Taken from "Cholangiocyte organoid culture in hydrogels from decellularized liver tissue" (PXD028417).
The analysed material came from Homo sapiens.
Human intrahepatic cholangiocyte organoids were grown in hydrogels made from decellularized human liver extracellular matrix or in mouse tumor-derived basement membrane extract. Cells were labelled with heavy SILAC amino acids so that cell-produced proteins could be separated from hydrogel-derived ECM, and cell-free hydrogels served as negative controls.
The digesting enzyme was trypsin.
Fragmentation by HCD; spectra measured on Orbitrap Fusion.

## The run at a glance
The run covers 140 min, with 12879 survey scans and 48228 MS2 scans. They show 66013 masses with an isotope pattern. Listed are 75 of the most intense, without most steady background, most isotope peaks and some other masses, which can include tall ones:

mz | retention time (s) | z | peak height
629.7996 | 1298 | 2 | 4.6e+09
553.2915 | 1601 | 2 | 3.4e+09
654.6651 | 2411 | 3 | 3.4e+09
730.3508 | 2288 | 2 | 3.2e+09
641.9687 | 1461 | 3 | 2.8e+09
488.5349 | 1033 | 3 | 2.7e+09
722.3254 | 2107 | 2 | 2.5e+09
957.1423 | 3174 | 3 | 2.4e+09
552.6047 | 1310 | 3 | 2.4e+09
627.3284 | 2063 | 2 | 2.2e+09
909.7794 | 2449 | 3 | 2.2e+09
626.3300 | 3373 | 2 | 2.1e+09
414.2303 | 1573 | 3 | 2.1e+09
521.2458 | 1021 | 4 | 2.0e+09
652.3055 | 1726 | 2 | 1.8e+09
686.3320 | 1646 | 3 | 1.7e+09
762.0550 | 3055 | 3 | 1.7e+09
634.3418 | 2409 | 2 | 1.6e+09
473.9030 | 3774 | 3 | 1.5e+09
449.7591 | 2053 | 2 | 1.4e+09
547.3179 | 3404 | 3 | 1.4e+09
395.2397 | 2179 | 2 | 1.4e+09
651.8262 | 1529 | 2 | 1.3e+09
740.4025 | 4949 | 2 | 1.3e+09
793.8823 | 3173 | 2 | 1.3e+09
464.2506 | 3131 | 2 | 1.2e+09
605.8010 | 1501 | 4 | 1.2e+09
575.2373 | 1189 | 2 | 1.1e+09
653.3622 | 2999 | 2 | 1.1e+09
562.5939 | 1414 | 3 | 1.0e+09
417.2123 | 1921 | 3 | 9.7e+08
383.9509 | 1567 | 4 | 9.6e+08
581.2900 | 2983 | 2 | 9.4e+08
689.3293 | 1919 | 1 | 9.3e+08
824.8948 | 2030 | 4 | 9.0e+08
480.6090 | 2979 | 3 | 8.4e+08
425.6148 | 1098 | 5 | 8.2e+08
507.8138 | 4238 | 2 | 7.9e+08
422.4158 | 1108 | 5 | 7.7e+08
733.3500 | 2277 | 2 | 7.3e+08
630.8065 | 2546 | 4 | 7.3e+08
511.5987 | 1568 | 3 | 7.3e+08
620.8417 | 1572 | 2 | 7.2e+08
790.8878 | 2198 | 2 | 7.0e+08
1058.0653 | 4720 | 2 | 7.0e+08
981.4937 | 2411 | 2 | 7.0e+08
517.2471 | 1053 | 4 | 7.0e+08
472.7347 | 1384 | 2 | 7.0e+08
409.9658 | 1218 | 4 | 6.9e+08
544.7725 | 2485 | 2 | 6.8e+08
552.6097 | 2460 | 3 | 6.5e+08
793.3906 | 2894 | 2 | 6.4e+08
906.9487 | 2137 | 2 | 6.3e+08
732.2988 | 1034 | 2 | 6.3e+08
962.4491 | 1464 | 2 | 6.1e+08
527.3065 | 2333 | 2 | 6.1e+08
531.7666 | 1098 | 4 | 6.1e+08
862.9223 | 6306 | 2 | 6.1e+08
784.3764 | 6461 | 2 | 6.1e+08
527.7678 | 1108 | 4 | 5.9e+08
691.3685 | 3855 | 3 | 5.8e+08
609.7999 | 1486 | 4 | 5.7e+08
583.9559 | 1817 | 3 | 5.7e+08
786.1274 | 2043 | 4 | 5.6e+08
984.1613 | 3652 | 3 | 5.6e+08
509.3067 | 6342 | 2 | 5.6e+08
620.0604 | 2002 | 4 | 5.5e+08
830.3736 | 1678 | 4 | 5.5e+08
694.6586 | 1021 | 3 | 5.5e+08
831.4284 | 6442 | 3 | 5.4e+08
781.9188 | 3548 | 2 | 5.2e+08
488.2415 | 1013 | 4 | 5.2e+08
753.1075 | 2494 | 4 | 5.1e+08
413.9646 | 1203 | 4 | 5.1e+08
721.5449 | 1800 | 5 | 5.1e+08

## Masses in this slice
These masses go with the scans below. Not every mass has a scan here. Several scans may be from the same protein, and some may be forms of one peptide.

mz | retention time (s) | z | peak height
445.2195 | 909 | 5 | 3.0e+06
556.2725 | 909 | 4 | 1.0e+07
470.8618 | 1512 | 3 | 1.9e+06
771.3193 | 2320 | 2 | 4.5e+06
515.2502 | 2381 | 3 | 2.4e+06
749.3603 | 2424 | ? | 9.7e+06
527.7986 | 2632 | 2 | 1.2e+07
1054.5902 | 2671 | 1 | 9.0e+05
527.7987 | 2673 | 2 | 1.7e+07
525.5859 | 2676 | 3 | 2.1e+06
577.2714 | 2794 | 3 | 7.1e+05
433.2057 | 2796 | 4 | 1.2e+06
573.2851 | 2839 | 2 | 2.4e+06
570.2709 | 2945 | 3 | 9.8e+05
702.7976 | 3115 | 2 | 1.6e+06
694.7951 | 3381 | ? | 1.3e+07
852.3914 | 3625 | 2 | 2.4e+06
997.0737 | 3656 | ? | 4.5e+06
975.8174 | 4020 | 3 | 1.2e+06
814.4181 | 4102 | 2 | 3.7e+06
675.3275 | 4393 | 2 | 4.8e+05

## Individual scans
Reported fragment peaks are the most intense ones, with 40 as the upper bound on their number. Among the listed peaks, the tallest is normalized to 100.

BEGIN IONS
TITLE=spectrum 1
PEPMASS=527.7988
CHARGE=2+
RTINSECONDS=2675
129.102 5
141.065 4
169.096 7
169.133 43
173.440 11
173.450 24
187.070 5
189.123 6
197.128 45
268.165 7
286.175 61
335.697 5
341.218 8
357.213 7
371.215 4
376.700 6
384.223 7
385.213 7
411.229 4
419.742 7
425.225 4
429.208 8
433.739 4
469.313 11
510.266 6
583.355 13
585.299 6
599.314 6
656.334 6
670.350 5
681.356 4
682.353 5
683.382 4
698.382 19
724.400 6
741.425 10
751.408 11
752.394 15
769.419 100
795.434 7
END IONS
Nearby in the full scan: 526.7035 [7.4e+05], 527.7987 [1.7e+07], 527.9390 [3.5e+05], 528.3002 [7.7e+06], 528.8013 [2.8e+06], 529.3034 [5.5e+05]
Peaks accounted for: {"169.096": "AP internal", "169.133": "PV-28 internal", "187.070": "b2", "189.123": "y2", "197.128": "PV internal", "268.165": "y3-18", "286.175": "y3", "341.218": "VGLA internal", "357.213": "y4", "376.700": "b8-17(2+)", "385.213": "b8(2+)", "425.225": "b9-17(2+)", "429.208": "b4", "433.739": "b9(2+)", "510.266": "b5-18", "585.299": "b6", "681.356": "b7-17", "698.382": "b7", "741.425": "a8", "751.408": "b8-18", "752.394": "b8-17", "769.419": "b8"}
Candidate: AN[Deamidated]NKVGLAPVA, 95%
From: Pepsin A (PGA, P00791, Sus scrofa), a common contaminant

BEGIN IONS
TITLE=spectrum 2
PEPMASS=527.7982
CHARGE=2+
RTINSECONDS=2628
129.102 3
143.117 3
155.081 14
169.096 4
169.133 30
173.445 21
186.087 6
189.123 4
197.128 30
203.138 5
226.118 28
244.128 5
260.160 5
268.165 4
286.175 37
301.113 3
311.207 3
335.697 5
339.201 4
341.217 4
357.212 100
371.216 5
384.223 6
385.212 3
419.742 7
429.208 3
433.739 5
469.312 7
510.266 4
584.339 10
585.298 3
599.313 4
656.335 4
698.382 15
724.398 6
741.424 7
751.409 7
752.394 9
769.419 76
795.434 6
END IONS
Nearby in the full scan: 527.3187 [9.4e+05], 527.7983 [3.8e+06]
Same precursor as scan 1. A modification may sit on another residue here, which would move the fragments between the two sites. The peaks in common include that scan's b6, b7, b8, b8(2+), b9(2+), y2, y3 and y4.
Peaks accounted for: {"169.096": "AP internal", "169.133": "PV-28 internal", "186.087": "b2", "189.123": "y2", "197.128": "PV internal", "244.128": "N[Deamidated]K internal", "268.165": "y3-18", "286.175": "y3", "301.113": "b3", "339.201": "y4-18", "341.217": "VGLA internal", "357.212": "y4", "385.212": "b8(2+)", "429.208": "b4", "433.739": "b9(2+)", "510.266": "b5-18", "585.298": "b6", "698.382": "b7", "741.424": "a8", "751.409": "b8-18", "752.394": "b8-17", "769.419": "b8"}
Candidate: ANN[Deamidated]KVGLAPVA, 90%; AN[Deamidated]NKVGLAPVA, 10%
Localization is not certain.
From: Pepsin A (PGA, P00791, Sus scrofa), a common contaminant

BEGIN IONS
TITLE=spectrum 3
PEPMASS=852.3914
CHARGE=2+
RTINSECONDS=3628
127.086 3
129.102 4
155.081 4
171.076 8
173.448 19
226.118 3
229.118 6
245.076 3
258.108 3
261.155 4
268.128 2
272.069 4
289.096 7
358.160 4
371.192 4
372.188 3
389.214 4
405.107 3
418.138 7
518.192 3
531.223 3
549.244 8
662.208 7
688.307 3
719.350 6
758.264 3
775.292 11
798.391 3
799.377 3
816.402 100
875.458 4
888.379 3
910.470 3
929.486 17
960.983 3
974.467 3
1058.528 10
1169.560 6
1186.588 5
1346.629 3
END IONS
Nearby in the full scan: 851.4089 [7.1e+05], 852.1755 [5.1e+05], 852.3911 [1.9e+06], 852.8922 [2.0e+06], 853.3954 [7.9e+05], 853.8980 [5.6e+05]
Peaks accounted for: {"127.086": "PG-28 internal", "129.102": "y1-18", "155.081": "PG internal", "229.118": "b2", "245.076": "DE internal", "258.108": "QE internal", "261.155": "y3", "289.096": "C[Carbamidomethyl]Q internal", "358.160": "b3", "371.192": "QEL internal", "372.188": "y4-17", "389.214": "y4", "405.107": "DEC[Carbamidomethyl] internal", "418.138": "EC[Carbamidomethyl]Q internal", "518.192": "b4", "531.223": "C[Carbamidomethyl]QEL internal", "549.244": "y5", "719.350": "y7", "758.264": "b6-17", "775.292": "b6", "799.377": "y8-17", "816.402": "y8", "888.379": "b7", "929.486": "y9", "1058.528": "y10", "1169.560": "y11-17", "1186.588": "y11", "1346.629": "y12"}
Candidate: IDEC[Carbamidomethyl]QELPGLC[Carbamidomethyl]QGGK, 99%
From: Fibrillin-1 (FBN1, P35555)

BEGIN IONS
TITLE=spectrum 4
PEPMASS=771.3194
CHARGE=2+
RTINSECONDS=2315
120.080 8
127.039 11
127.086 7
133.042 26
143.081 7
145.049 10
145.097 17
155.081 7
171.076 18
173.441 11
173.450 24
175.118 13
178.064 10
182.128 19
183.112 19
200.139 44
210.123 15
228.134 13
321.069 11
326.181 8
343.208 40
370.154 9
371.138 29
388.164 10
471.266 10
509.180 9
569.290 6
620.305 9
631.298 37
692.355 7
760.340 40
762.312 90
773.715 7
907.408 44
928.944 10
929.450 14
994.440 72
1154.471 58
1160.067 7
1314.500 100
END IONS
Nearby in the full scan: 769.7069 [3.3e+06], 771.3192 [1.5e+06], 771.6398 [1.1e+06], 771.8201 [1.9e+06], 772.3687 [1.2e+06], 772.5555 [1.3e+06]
Peaks accounted for: {"120.080": "imm F", "133.042": "imm C(cam)", "175.118": "y1", "200.139": "a2", "210.123": "b2-18", "228.134": "b2", "321.069": "C[Carbamidomethyl]C[Carbamidomethyl] internal", "326.181": "y3-17", "343.208": "y3", "370.154": "b3-18", "371.138": "b3-17", "388.164": "b3", "471.266": "y4", "631.298": "y5", "760.340": "y6", "762.312": "precursor-18(2+)", "907.408": "y7", "994.440": "y8", "1154.471": "y9", "1314.500": "y10"}
Candidate: QVC[Carbamidomethyl]C[Carbamidomethyl]SFEC[Carbamidomethyl]QPAR, 99%
From: Collagen alpha-1(VI) chain (COL6A1, P12109)

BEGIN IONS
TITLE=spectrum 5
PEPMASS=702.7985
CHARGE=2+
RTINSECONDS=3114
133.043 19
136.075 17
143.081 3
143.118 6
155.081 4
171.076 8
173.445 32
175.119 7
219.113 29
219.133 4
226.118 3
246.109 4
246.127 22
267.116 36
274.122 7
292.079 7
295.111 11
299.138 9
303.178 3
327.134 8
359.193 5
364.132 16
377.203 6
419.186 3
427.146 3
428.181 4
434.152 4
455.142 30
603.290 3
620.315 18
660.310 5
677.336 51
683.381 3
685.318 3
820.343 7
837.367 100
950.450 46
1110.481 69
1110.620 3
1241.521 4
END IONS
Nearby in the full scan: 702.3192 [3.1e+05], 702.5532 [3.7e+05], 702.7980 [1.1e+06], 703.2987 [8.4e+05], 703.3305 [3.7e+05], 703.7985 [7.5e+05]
Peaks accounted for: {"133.043": "imm C(cam)", "136.075": "imm Y", "155.081": "GP internal", "175.119": "y1", "246.127": "C[Carbamidomethyl]I-28 internal", "267.116": "a2", "274.122": "C[Carbamidomethyl]I internal", "292.079": "MC[Carbamidomethyl] internal", "295.111": "b2", "303.178": "y2", "419.186": "y7(2+)", "427.146": "a3", "434.152": "C[Carbamidomethyl]IC[Carbamidomethyl] internal", "455.142": "b3", "603.290": "y5-17", "620.315": "y5", "660.310": "y6-17", "677.336": "y6", "820.343": "y7-17", "837.367": "y7", "950.450": "y8", "1110.481": "y9", "1241.521": "y10"}
Candidate: YMC[Carbamidomethyl]IC[Carbamidomethyl]GPGYQR, 99%
From: Fibrillin-1 (FBN1, P35555)

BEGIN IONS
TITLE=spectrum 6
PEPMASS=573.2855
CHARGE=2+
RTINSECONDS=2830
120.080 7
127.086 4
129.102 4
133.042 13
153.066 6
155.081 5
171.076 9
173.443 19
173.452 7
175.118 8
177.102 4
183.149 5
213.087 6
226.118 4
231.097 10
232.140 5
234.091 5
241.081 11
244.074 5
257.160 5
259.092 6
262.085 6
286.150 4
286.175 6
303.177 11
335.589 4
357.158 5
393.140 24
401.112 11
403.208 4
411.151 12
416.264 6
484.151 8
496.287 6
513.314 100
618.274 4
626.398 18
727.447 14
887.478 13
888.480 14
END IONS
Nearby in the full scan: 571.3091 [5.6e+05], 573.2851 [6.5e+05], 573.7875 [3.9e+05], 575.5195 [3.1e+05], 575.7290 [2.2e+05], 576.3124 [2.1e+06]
Peaks accounted for: {"133.042": "imm C(cam)", "175.118": "y1", "231.097": "a2", "232.140": "y2", "234.091": "C[Carbamidomethyl]T-28 internal", "241.081": "b2-18", "244.074": "C[Carbamidomethyl]T-18 internal", "257.160": "y5(2+)", "259.092": "b2", "262.085": "C[Carbamidomethyl]T internal", "286.150": "y3-17", "303.177": "y3", "401.112": "b3-18", "416.264": "y4", "496.287": "y5-17", "513.314": "y5", "626.398": "y6", "727.447": "y7", "887.478": "y8", "888.480": "y8 iso1"}
Candidate: EEC[Carbamidomethyl]TLPIAGR, 99%
From: Fibrillin-1 (FBN1, P35555)

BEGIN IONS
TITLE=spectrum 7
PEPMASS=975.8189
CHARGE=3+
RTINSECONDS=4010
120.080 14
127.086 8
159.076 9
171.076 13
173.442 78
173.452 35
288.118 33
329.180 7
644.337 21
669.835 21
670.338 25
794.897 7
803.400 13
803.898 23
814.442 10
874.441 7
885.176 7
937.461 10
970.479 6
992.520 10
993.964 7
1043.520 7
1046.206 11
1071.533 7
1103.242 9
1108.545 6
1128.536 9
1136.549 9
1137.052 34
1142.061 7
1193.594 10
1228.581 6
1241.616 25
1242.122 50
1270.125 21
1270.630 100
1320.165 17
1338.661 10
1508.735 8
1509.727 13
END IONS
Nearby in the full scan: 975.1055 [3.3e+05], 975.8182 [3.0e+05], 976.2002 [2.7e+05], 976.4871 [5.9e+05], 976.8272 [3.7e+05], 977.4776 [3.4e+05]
Peaks accounted for: {"159.076": "b2", "288.118": "b3", "644.337": "y6", "669.835": "y13(2+)", "670.338": "y13(2+) iso1", "803.400": "y16(2+)", "803.898": "y16(2+) iso1", "814.442": "y8", "1043.520": "y21(2+)", "1071.533": "y10", "1136.549": "y23(2+)", "1241.616": "y12", "1270.125": "y26(2+)", "1338.661": "y13", "1508.735": "y15", "1509.727": "y15 iso1"}
Candidate: TGEVGPLGERGPP[Oxidation]GPP[Oxidation]GPP[Oxidation]GEQGLP[Oxidation]GLEGR, 35%; something else, 65%
From: Collagen alpha-3(V) chain (COL5A3, P25940), if the peptide is right

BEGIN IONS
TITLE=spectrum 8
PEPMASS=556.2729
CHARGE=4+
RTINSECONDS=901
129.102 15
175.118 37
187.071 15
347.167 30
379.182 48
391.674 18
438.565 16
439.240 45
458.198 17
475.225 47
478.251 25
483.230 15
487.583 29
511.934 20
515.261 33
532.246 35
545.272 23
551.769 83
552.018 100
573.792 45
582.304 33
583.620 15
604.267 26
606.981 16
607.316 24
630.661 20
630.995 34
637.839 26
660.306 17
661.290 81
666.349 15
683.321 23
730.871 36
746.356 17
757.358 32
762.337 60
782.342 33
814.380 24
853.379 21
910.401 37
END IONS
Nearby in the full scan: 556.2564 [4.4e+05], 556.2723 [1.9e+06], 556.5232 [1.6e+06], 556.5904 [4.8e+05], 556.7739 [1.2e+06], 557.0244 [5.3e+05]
Peaks accounted for: {"175.118": "y1", "379.182": "y7(2+)", "458.198": "y4-17", "475.225": "y4", "532.246": "y5", "660.306": "y6", "757.358": "y7", "814.380": "y8"}
Candidate: GTPGTRGPRGDPGEAGPQGDQGR at M+2, 90%
From: Collagen alpha-1(VI) chain (COL6A1, P12109)

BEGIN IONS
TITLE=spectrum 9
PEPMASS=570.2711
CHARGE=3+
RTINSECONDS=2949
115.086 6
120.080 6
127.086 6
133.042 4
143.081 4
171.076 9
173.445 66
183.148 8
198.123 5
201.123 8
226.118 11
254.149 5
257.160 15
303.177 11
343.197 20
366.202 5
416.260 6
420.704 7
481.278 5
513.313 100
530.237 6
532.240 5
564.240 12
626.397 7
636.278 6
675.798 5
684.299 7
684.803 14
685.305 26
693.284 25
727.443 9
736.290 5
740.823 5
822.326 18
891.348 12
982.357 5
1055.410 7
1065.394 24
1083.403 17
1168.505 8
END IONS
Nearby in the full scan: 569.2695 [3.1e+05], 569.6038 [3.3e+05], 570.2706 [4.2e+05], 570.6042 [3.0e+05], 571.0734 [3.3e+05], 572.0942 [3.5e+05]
Relative to scan 6, this peptide measures about 563.24 Da heavier. Shared peaks include that scan's y3, y4, y5, y5(2+), y6 and y7. Shifted by that mass: that scan's b2 to 822.326 (b6 here).
Peaks accounted for: {"133.042": "imm C(cam)", "257.160": "y5(2+)", "303.177": "y3", "416.260": "y4", "513.313": "y5", "564.240": "b4", "626.397": "y6", "693.284": "b5", "727.443": "y7", "822.326": "b6", "982.357": "b7", "1055.410": "a8", "1065.394": "b8-18", "1083.403": "b8"}
Candidate: RYEDEEC[Carbamidomethyl]TLPIAGR, 99%
From: Fibrillin-1 (FBN1, P35555)

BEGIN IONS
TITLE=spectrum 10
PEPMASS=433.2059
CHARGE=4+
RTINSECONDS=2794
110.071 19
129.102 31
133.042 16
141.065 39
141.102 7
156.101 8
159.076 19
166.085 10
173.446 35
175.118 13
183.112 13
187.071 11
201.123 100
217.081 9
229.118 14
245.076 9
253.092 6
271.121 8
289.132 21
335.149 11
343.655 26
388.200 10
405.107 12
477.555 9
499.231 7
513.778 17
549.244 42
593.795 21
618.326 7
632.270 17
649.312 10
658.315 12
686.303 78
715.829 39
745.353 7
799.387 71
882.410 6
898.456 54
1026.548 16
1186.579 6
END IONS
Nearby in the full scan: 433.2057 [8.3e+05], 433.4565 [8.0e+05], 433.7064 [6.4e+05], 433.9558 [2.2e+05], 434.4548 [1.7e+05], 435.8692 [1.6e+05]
Peaks accounted for: {"110.071": "imm H", "133.042": "imm C(cam)", "159.076": "a2", "175.118": "y1", "187.071": "b2", "201.123": "DI-28 internal", "217.081": "DE-28 internal", "229.118": "DI internal", "245.076": "DE internal", "253.092": "HD internal", "289.132": "C[Carbamidomethyl]K internal", "335.149": "y2", "343.655": "y5(2+)", "388.200": "C[Carbamidomethyl]KV internal", "405.107": "DEC[Carbamidomethyl] internal", "477.555": "y11(3+)", "513.778": "y8(2+)", "549.244": "y4", "593.795": "y9(2+)", "649.312": "y10-18(2+)", "658.315": "y10(2+)", "686.303": "y5", "715.829": "y11(2+)", "799.387": "y6", "898.456": "y7", "1026.548": "y8", "1186.579": "y9"}
Candidate: ADIDEC[Carbamidomethyl]KVIHDVC[Carbamidomethyl]R, 99%
From: Fibrillin-1 (FBN1, P35555)

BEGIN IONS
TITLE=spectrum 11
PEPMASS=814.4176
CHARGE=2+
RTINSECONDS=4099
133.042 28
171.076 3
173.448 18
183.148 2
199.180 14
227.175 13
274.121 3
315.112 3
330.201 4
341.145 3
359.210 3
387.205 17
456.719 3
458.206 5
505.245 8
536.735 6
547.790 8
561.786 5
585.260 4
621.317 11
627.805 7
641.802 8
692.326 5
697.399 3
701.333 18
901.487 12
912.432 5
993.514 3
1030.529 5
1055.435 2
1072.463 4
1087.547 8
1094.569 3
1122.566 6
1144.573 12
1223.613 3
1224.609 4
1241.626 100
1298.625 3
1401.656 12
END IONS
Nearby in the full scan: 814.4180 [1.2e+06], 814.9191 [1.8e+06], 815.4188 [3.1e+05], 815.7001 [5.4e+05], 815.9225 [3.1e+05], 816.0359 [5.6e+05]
Peaks accounted for: {"133.042": "imm C(cam)", "199.180": "a2", "227.175": "b2", "274.121": "LC[Carbamidomethyl] internal", "315.112": "C[Carbamidomethyl]PG internal", "330.201": "y3", "341.145": "PGGE internal", "359.210": "a3", "387.205": "b3", "621.317": "y12(2+)", "692.326": "y13-18(2+)", "697.399": "y6", "701.333": "y13(2+)", "901.487": "y8", "1030.529": "y9", "1144.573": "y11", "1223.613": "y12-18", "1224.609": "y12-17", "1241.626": "y12", "1298.625": "b12", "1401.656": "y13"}
Candidate: ILC[Carbamidomethyl]PGGEGFRPNPIT, 99%
From: Fibrillin-1 (FBN1, P35555)

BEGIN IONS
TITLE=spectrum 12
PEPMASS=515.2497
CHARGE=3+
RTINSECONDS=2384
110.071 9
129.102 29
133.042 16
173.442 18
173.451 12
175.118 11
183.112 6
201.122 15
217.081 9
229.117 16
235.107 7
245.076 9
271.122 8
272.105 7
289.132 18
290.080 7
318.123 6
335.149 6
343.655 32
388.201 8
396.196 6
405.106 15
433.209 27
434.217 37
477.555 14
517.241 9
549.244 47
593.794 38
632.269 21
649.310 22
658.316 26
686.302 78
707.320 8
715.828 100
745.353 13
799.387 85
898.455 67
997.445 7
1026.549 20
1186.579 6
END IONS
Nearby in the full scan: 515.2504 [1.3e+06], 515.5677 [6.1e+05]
Compared with scan 10, this peptide measures about 186.07 Da lighter. The peaks in common include that scan's y6, y7, y8, y9, y9(2+), y10(2+), y11(2+) and y11(3+).
Peaks accounted for: {"110.071": "imm H", "133.042": "imm C(cam)", "175.118": "y1", "201.122": "a2", "217.081": "DE-28 internal", "229.117": "b2", "245.076": "DE internal", "289.132": "C[Carbamidomethyl]K internal", "290.080": "EC[Carbamidomethyl] internal", "318.123": "y2-17", "335.149": "y2", "343.655": "y5(2+)", "388.201": "C[Carbamidomethyl]KV internal", "396.196": "y9(3+)", "405.106": "DEC[Carbamidomethyl] internal", "434.217": "y3", "477.555": "y11(3+)", "517.241": "EC[Carbamidomethyl]KV internal", "549.244": "y4", "593.794": "y9(2+)", "649.310": "y10-18(2+)", "658.316": "y10(2+)", "686.302": "y5", "707.320": "y11-17(2+)", "715.828": "y11(2+)", "745.353": "b6", "799.387": "y6", "898.455": "y7", "1026.549": "y8", "1186.579": "y9"}
Candidate: IDEC[Carbamidomethyl]KVIHDVC[Carbamidomethyl]R, 99%
From: Fibrillin-1 (FBN1, P35555)

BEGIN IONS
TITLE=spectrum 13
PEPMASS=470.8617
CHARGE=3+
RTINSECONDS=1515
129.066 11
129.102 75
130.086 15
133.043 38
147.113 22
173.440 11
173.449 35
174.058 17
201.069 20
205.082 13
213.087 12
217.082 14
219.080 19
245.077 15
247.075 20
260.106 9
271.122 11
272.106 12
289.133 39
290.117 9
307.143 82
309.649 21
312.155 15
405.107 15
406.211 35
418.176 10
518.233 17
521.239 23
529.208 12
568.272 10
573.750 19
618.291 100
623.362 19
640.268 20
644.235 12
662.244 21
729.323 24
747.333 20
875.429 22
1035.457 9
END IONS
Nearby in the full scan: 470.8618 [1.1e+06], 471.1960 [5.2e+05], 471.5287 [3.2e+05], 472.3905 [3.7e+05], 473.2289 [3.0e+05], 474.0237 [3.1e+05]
Peaks accounted for: {"129.102": "y1-18", "130.086": "y1-17", "133.043": "imm C(cam)", "147.113": "y1", "213.087": "PD internal", "217.082": "DE-28 internal", "219.080": "a2", "245.077": "DE internal", "247.075": "b2", "260.106": "VC[Carbamidomethyl] internal", "289.133": "y2-18", "290.117": "y2-17", "307.143": "y2", "309.649": "y5(2+)", "312.155": "PDV internal", "405.107": "DEC[Carbamidomethyl] internal", "406.211": "y3", "418.176": "EC[Carbamidomethyl]K internal", "518.233": "y8(2+)", "521.239": "y4", "573.750": "y9-18(2+)", "618.291": "y5", "640.268": "y10(2+)", "729.323": "y6-18", "747.333": "y6", "875.429": "y7", "1035.457": "y8"}
Candidate: MDEC[Carbamidomethyl]KEPDVC[Carbamidomethyl]K, 99%
From: Fibrillin-1 (FBN1, P35555)

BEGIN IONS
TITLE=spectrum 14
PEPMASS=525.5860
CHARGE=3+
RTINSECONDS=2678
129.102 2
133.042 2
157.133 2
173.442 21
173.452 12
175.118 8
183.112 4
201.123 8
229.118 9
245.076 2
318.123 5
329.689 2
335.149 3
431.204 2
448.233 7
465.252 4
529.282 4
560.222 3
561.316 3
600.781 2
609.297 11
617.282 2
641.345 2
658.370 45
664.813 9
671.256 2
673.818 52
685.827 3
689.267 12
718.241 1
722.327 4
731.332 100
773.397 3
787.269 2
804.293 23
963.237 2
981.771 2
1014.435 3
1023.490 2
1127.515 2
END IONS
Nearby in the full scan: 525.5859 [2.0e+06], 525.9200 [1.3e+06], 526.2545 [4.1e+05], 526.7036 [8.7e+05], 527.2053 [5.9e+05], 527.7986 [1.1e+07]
Peaks accounted for: {"133.042": "imm C(cam)", "175.118": "y1", "201.123": "a2", "229.118": "b2", "245.076": "DE internal", "318.123": "y2-17", "329.689": "y5(2+)", "335.149": "y2", "431.204": "y3-17", "448.233": "y3", "465.252": "y7(2+)", "529.282": "y8(2+)", "560.222": "C[Carbamidomethyl]QRD internal", "561.316": "y4", "600.781": "y9-17(2+)", "609.297": "y9(2+)", "641.345": "y5-17", "658.370": "y5", "664.813": "y10-18(2+)", "673.818": "y10(2+)", "722.327": "y11-18(2+)", "731.332": "y11(2+)", "773.397": "y6", "1014.435": "b8", "1127.515": "b9"}
Candidate: IDEC[Carbamidomethyl]QRDPLLC[Carbamidomethyl]R, 99%
From: Fibrillin-1 (FBN1, P35555)

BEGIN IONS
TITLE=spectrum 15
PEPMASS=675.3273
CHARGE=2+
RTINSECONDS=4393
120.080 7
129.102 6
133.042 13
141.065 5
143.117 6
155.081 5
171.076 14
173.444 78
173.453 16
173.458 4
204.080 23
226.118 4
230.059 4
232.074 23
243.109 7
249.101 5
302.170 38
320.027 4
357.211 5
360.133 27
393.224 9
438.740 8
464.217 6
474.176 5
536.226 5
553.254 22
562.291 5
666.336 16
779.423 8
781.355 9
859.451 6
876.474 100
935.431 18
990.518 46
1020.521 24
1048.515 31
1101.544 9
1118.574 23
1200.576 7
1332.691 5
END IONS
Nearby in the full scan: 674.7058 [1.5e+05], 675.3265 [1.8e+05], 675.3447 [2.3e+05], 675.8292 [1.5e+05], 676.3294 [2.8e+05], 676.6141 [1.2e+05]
Peaks accounted for: {"120.080": "imm F", "133.042": "a1", "204.080": "a2", "232.074": "b2", "243.109": "QN internal", "360.133": "b3", "393.224": "y3", "438.740": "y7(2+)", "474.176": "b4", "536.226": "y4-17", "553.254": "y4", "666.336": "y5", "779.423": "y6", "859.451": "y7-17", "876.474": "y7", "990.518": "y8", "1101.544": "y9-17", "1118.574": "y9"}
Candidate: C[Carbamidomethyl]AQNPLLC[Carbamidomethyl]AFR, 99%
From: Fibrillin-1 (FBN1, P35555) (or a close relative)

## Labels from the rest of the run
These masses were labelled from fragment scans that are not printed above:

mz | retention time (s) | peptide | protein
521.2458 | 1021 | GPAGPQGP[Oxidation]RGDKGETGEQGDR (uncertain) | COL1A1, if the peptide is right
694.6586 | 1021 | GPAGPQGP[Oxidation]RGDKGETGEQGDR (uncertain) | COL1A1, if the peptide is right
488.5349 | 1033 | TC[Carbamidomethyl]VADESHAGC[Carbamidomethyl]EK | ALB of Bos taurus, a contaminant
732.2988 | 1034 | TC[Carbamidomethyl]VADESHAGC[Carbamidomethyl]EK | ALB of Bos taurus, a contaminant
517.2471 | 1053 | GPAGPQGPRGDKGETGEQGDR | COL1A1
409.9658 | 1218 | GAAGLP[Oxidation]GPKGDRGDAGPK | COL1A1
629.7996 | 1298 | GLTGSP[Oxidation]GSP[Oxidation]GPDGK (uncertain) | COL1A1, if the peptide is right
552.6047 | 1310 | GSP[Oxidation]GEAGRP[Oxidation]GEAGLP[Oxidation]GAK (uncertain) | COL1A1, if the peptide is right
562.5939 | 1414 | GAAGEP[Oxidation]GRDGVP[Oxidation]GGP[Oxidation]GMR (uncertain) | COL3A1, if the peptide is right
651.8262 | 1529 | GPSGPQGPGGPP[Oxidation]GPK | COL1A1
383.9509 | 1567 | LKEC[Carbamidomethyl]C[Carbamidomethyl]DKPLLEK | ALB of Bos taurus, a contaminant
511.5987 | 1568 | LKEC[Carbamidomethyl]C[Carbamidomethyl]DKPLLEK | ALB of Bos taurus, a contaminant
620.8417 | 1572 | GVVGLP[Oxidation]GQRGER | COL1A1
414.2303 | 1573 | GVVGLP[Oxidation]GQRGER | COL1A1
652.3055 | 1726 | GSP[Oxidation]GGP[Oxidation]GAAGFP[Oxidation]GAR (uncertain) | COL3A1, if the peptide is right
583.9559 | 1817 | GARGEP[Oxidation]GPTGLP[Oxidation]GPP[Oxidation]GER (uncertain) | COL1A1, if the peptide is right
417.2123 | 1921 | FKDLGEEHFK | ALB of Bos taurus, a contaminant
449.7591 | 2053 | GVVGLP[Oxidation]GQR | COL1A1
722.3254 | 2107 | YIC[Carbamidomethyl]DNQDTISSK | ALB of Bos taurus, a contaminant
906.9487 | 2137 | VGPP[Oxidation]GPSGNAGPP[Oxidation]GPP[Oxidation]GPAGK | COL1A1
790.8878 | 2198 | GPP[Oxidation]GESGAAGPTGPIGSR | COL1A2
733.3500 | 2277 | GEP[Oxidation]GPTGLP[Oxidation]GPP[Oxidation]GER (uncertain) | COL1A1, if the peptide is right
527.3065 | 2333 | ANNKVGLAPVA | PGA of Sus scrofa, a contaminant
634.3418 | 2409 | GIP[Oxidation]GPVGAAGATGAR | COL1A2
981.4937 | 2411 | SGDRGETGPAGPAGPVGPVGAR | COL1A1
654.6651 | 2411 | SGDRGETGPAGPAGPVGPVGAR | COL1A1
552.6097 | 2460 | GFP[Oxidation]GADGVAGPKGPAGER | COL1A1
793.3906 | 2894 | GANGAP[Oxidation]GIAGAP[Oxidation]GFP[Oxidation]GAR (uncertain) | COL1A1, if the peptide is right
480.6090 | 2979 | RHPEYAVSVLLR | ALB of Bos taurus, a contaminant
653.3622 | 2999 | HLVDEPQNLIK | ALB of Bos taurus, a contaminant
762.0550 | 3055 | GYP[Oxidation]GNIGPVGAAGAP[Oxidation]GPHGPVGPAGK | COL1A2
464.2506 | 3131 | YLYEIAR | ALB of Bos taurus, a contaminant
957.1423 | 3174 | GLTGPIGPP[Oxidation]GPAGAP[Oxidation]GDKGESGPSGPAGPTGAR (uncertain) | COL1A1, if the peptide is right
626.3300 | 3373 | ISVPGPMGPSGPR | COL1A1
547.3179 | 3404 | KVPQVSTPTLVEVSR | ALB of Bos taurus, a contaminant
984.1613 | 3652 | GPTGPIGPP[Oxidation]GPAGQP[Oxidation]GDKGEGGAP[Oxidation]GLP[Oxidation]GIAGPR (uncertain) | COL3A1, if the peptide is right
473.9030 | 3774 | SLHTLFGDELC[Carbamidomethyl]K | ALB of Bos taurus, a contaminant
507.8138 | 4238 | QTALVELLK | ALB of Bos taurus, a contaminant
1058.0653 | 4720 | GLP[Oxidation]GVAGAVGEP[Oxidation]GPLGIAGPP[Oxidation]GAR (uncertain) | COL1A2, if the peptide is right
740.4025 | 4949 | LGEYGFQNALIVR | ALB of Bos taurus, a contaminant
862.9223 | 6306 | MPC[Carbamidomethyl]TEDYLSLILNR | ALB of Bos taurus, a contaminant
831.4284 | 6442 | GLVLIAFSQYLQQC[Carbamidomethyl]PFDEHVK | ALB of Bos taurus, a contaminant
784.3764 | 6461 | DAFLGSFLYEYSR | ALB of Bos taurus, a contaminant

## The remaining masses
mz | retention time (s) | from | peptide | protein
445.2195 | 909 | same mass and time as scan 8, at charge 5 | GTPGTRGPRGDPGEAGPQGDQGR at M+2 | COL6A1
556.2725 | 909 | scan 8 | GTPGTRGPRGDPGEAGPQGDQGR at M+2 | COL6A1
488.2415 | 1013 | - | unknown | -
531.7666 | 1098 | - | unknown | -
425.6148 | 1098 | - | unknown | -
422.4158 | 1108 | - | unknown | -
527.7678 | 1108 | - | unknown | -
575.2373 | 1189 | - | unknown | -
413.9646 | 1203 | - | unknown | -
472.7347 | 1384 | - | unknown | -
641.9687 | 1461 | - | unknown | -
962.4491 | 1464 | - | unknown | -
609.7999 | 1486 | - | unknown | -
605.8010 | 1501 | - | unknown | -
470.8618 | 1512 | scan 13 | MDEC[Carbamidomethyl]KEPDVC[Carbamidomethyl]K | FBN1
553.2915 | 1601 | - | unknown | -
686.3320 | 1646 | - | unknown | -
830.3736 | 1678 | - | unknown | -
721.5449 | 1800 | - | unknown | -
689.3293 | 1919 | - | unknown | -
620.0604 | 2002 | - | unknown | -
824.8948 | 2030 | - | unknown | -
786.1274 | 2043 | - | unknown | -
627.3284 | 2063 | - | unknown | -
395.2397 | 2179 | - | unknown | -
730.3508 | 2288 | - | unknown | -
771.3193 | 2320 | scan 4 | QVC[Carbamidomethyl]C[Carbamidomethyl]SFEC[Carbamidomethyl]QPAR | COL6A1
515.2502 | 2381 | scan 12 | IDEC[Carbamidomethyl]KVIHDVC[Carbamidomethyl]R | FBN1
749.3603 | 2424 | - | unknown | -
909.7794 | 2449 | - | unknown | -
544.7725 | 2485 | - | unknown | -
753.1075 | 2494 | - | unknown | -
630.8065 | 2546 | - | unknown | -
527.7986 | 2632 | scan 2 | ANN[Deamidated]KVGLAPVA (site uncertain) | PGA of Sus scrofa, a contaminant
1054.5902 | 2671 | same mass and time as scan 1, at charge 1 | AN[Deamidated]NKVGLAPVA | PGA of Sus scrofa, a contaminant
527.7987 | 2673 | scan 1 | AN[Deamidated]NKVGLAPVA | PGA of Sus scrofa, a contaminant
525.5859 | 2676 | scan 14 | IDEC[Carbamidomethyl]QRDPLLC[Carbamidomethyl]R | FBN1
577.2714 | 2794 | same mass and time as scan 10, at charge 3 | ADIDEC[Carbamidomethyl]KVIHDVC[Carbamidomethyl]R | FBN1
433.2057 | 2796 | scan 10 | ADIDEC[Carbamidomethyl]KVIHDVC[Carbamidomethyl]R | FBN1
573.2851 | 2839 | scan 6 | EEC[Carbamidomethyl]TLPIAGR | FBN1
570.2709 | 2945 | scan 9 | RYEDEEC[Carbamidomethyl]TLPIAGR | FBN1
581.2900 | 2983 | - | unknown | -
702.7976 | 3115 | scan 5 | YMC[Carbamidomethyl]IC[Carbamidomethyl]GPGYQR | FBN1
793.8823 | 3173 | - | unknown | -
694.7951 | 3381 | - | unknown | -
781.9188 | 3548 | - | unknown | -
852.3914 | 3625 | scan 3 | IDEC[Carbamidomethyl]QELPGLC[Carbamidomethyl]QGGK | FBN1
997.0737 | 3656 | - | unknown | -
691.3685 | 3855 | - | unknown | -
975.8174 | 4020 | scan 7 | TGEVGPLGERGPP[Oxidation]GPP[Oxidation]GPP[Oxidation]GEQGLP[Oxidation]GLEGR (only a guess) | COL5A3, if the peptide is right
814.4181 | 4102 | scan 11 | ILC[Carbamidomethyl]PGGEGFRPNPIT | FBN1
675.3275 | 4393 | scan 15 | C[Carbamidomethyl]AQNPLLC[Carbamidomethyl]AFR | FBN1 (or a close relative)
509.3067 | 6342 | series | probably a PEG-type polymer or detergent, in a series with steps of C2H4O | -

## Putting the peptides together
- Scans 3, 5, 6, 9, 10, 11, 12, 13, 14 and 15: 10 peptides of Fibrillin-1 (FBN1, P35555). These scans cover residues 961-974, 1114-1125, 1587-1601, 1607-1621, 2128-2138, 2210-2220, 2272-2282 and 2401-2414 of its 2871 residues. 1 of the peptides could also come from a close relative.
- Scans 4 and 8: 2 peptides of Collagen alpha-1(VI) chain (COL6A1, P12109). These scans cover residues 245-256 and 434-456 of its 1028 residues.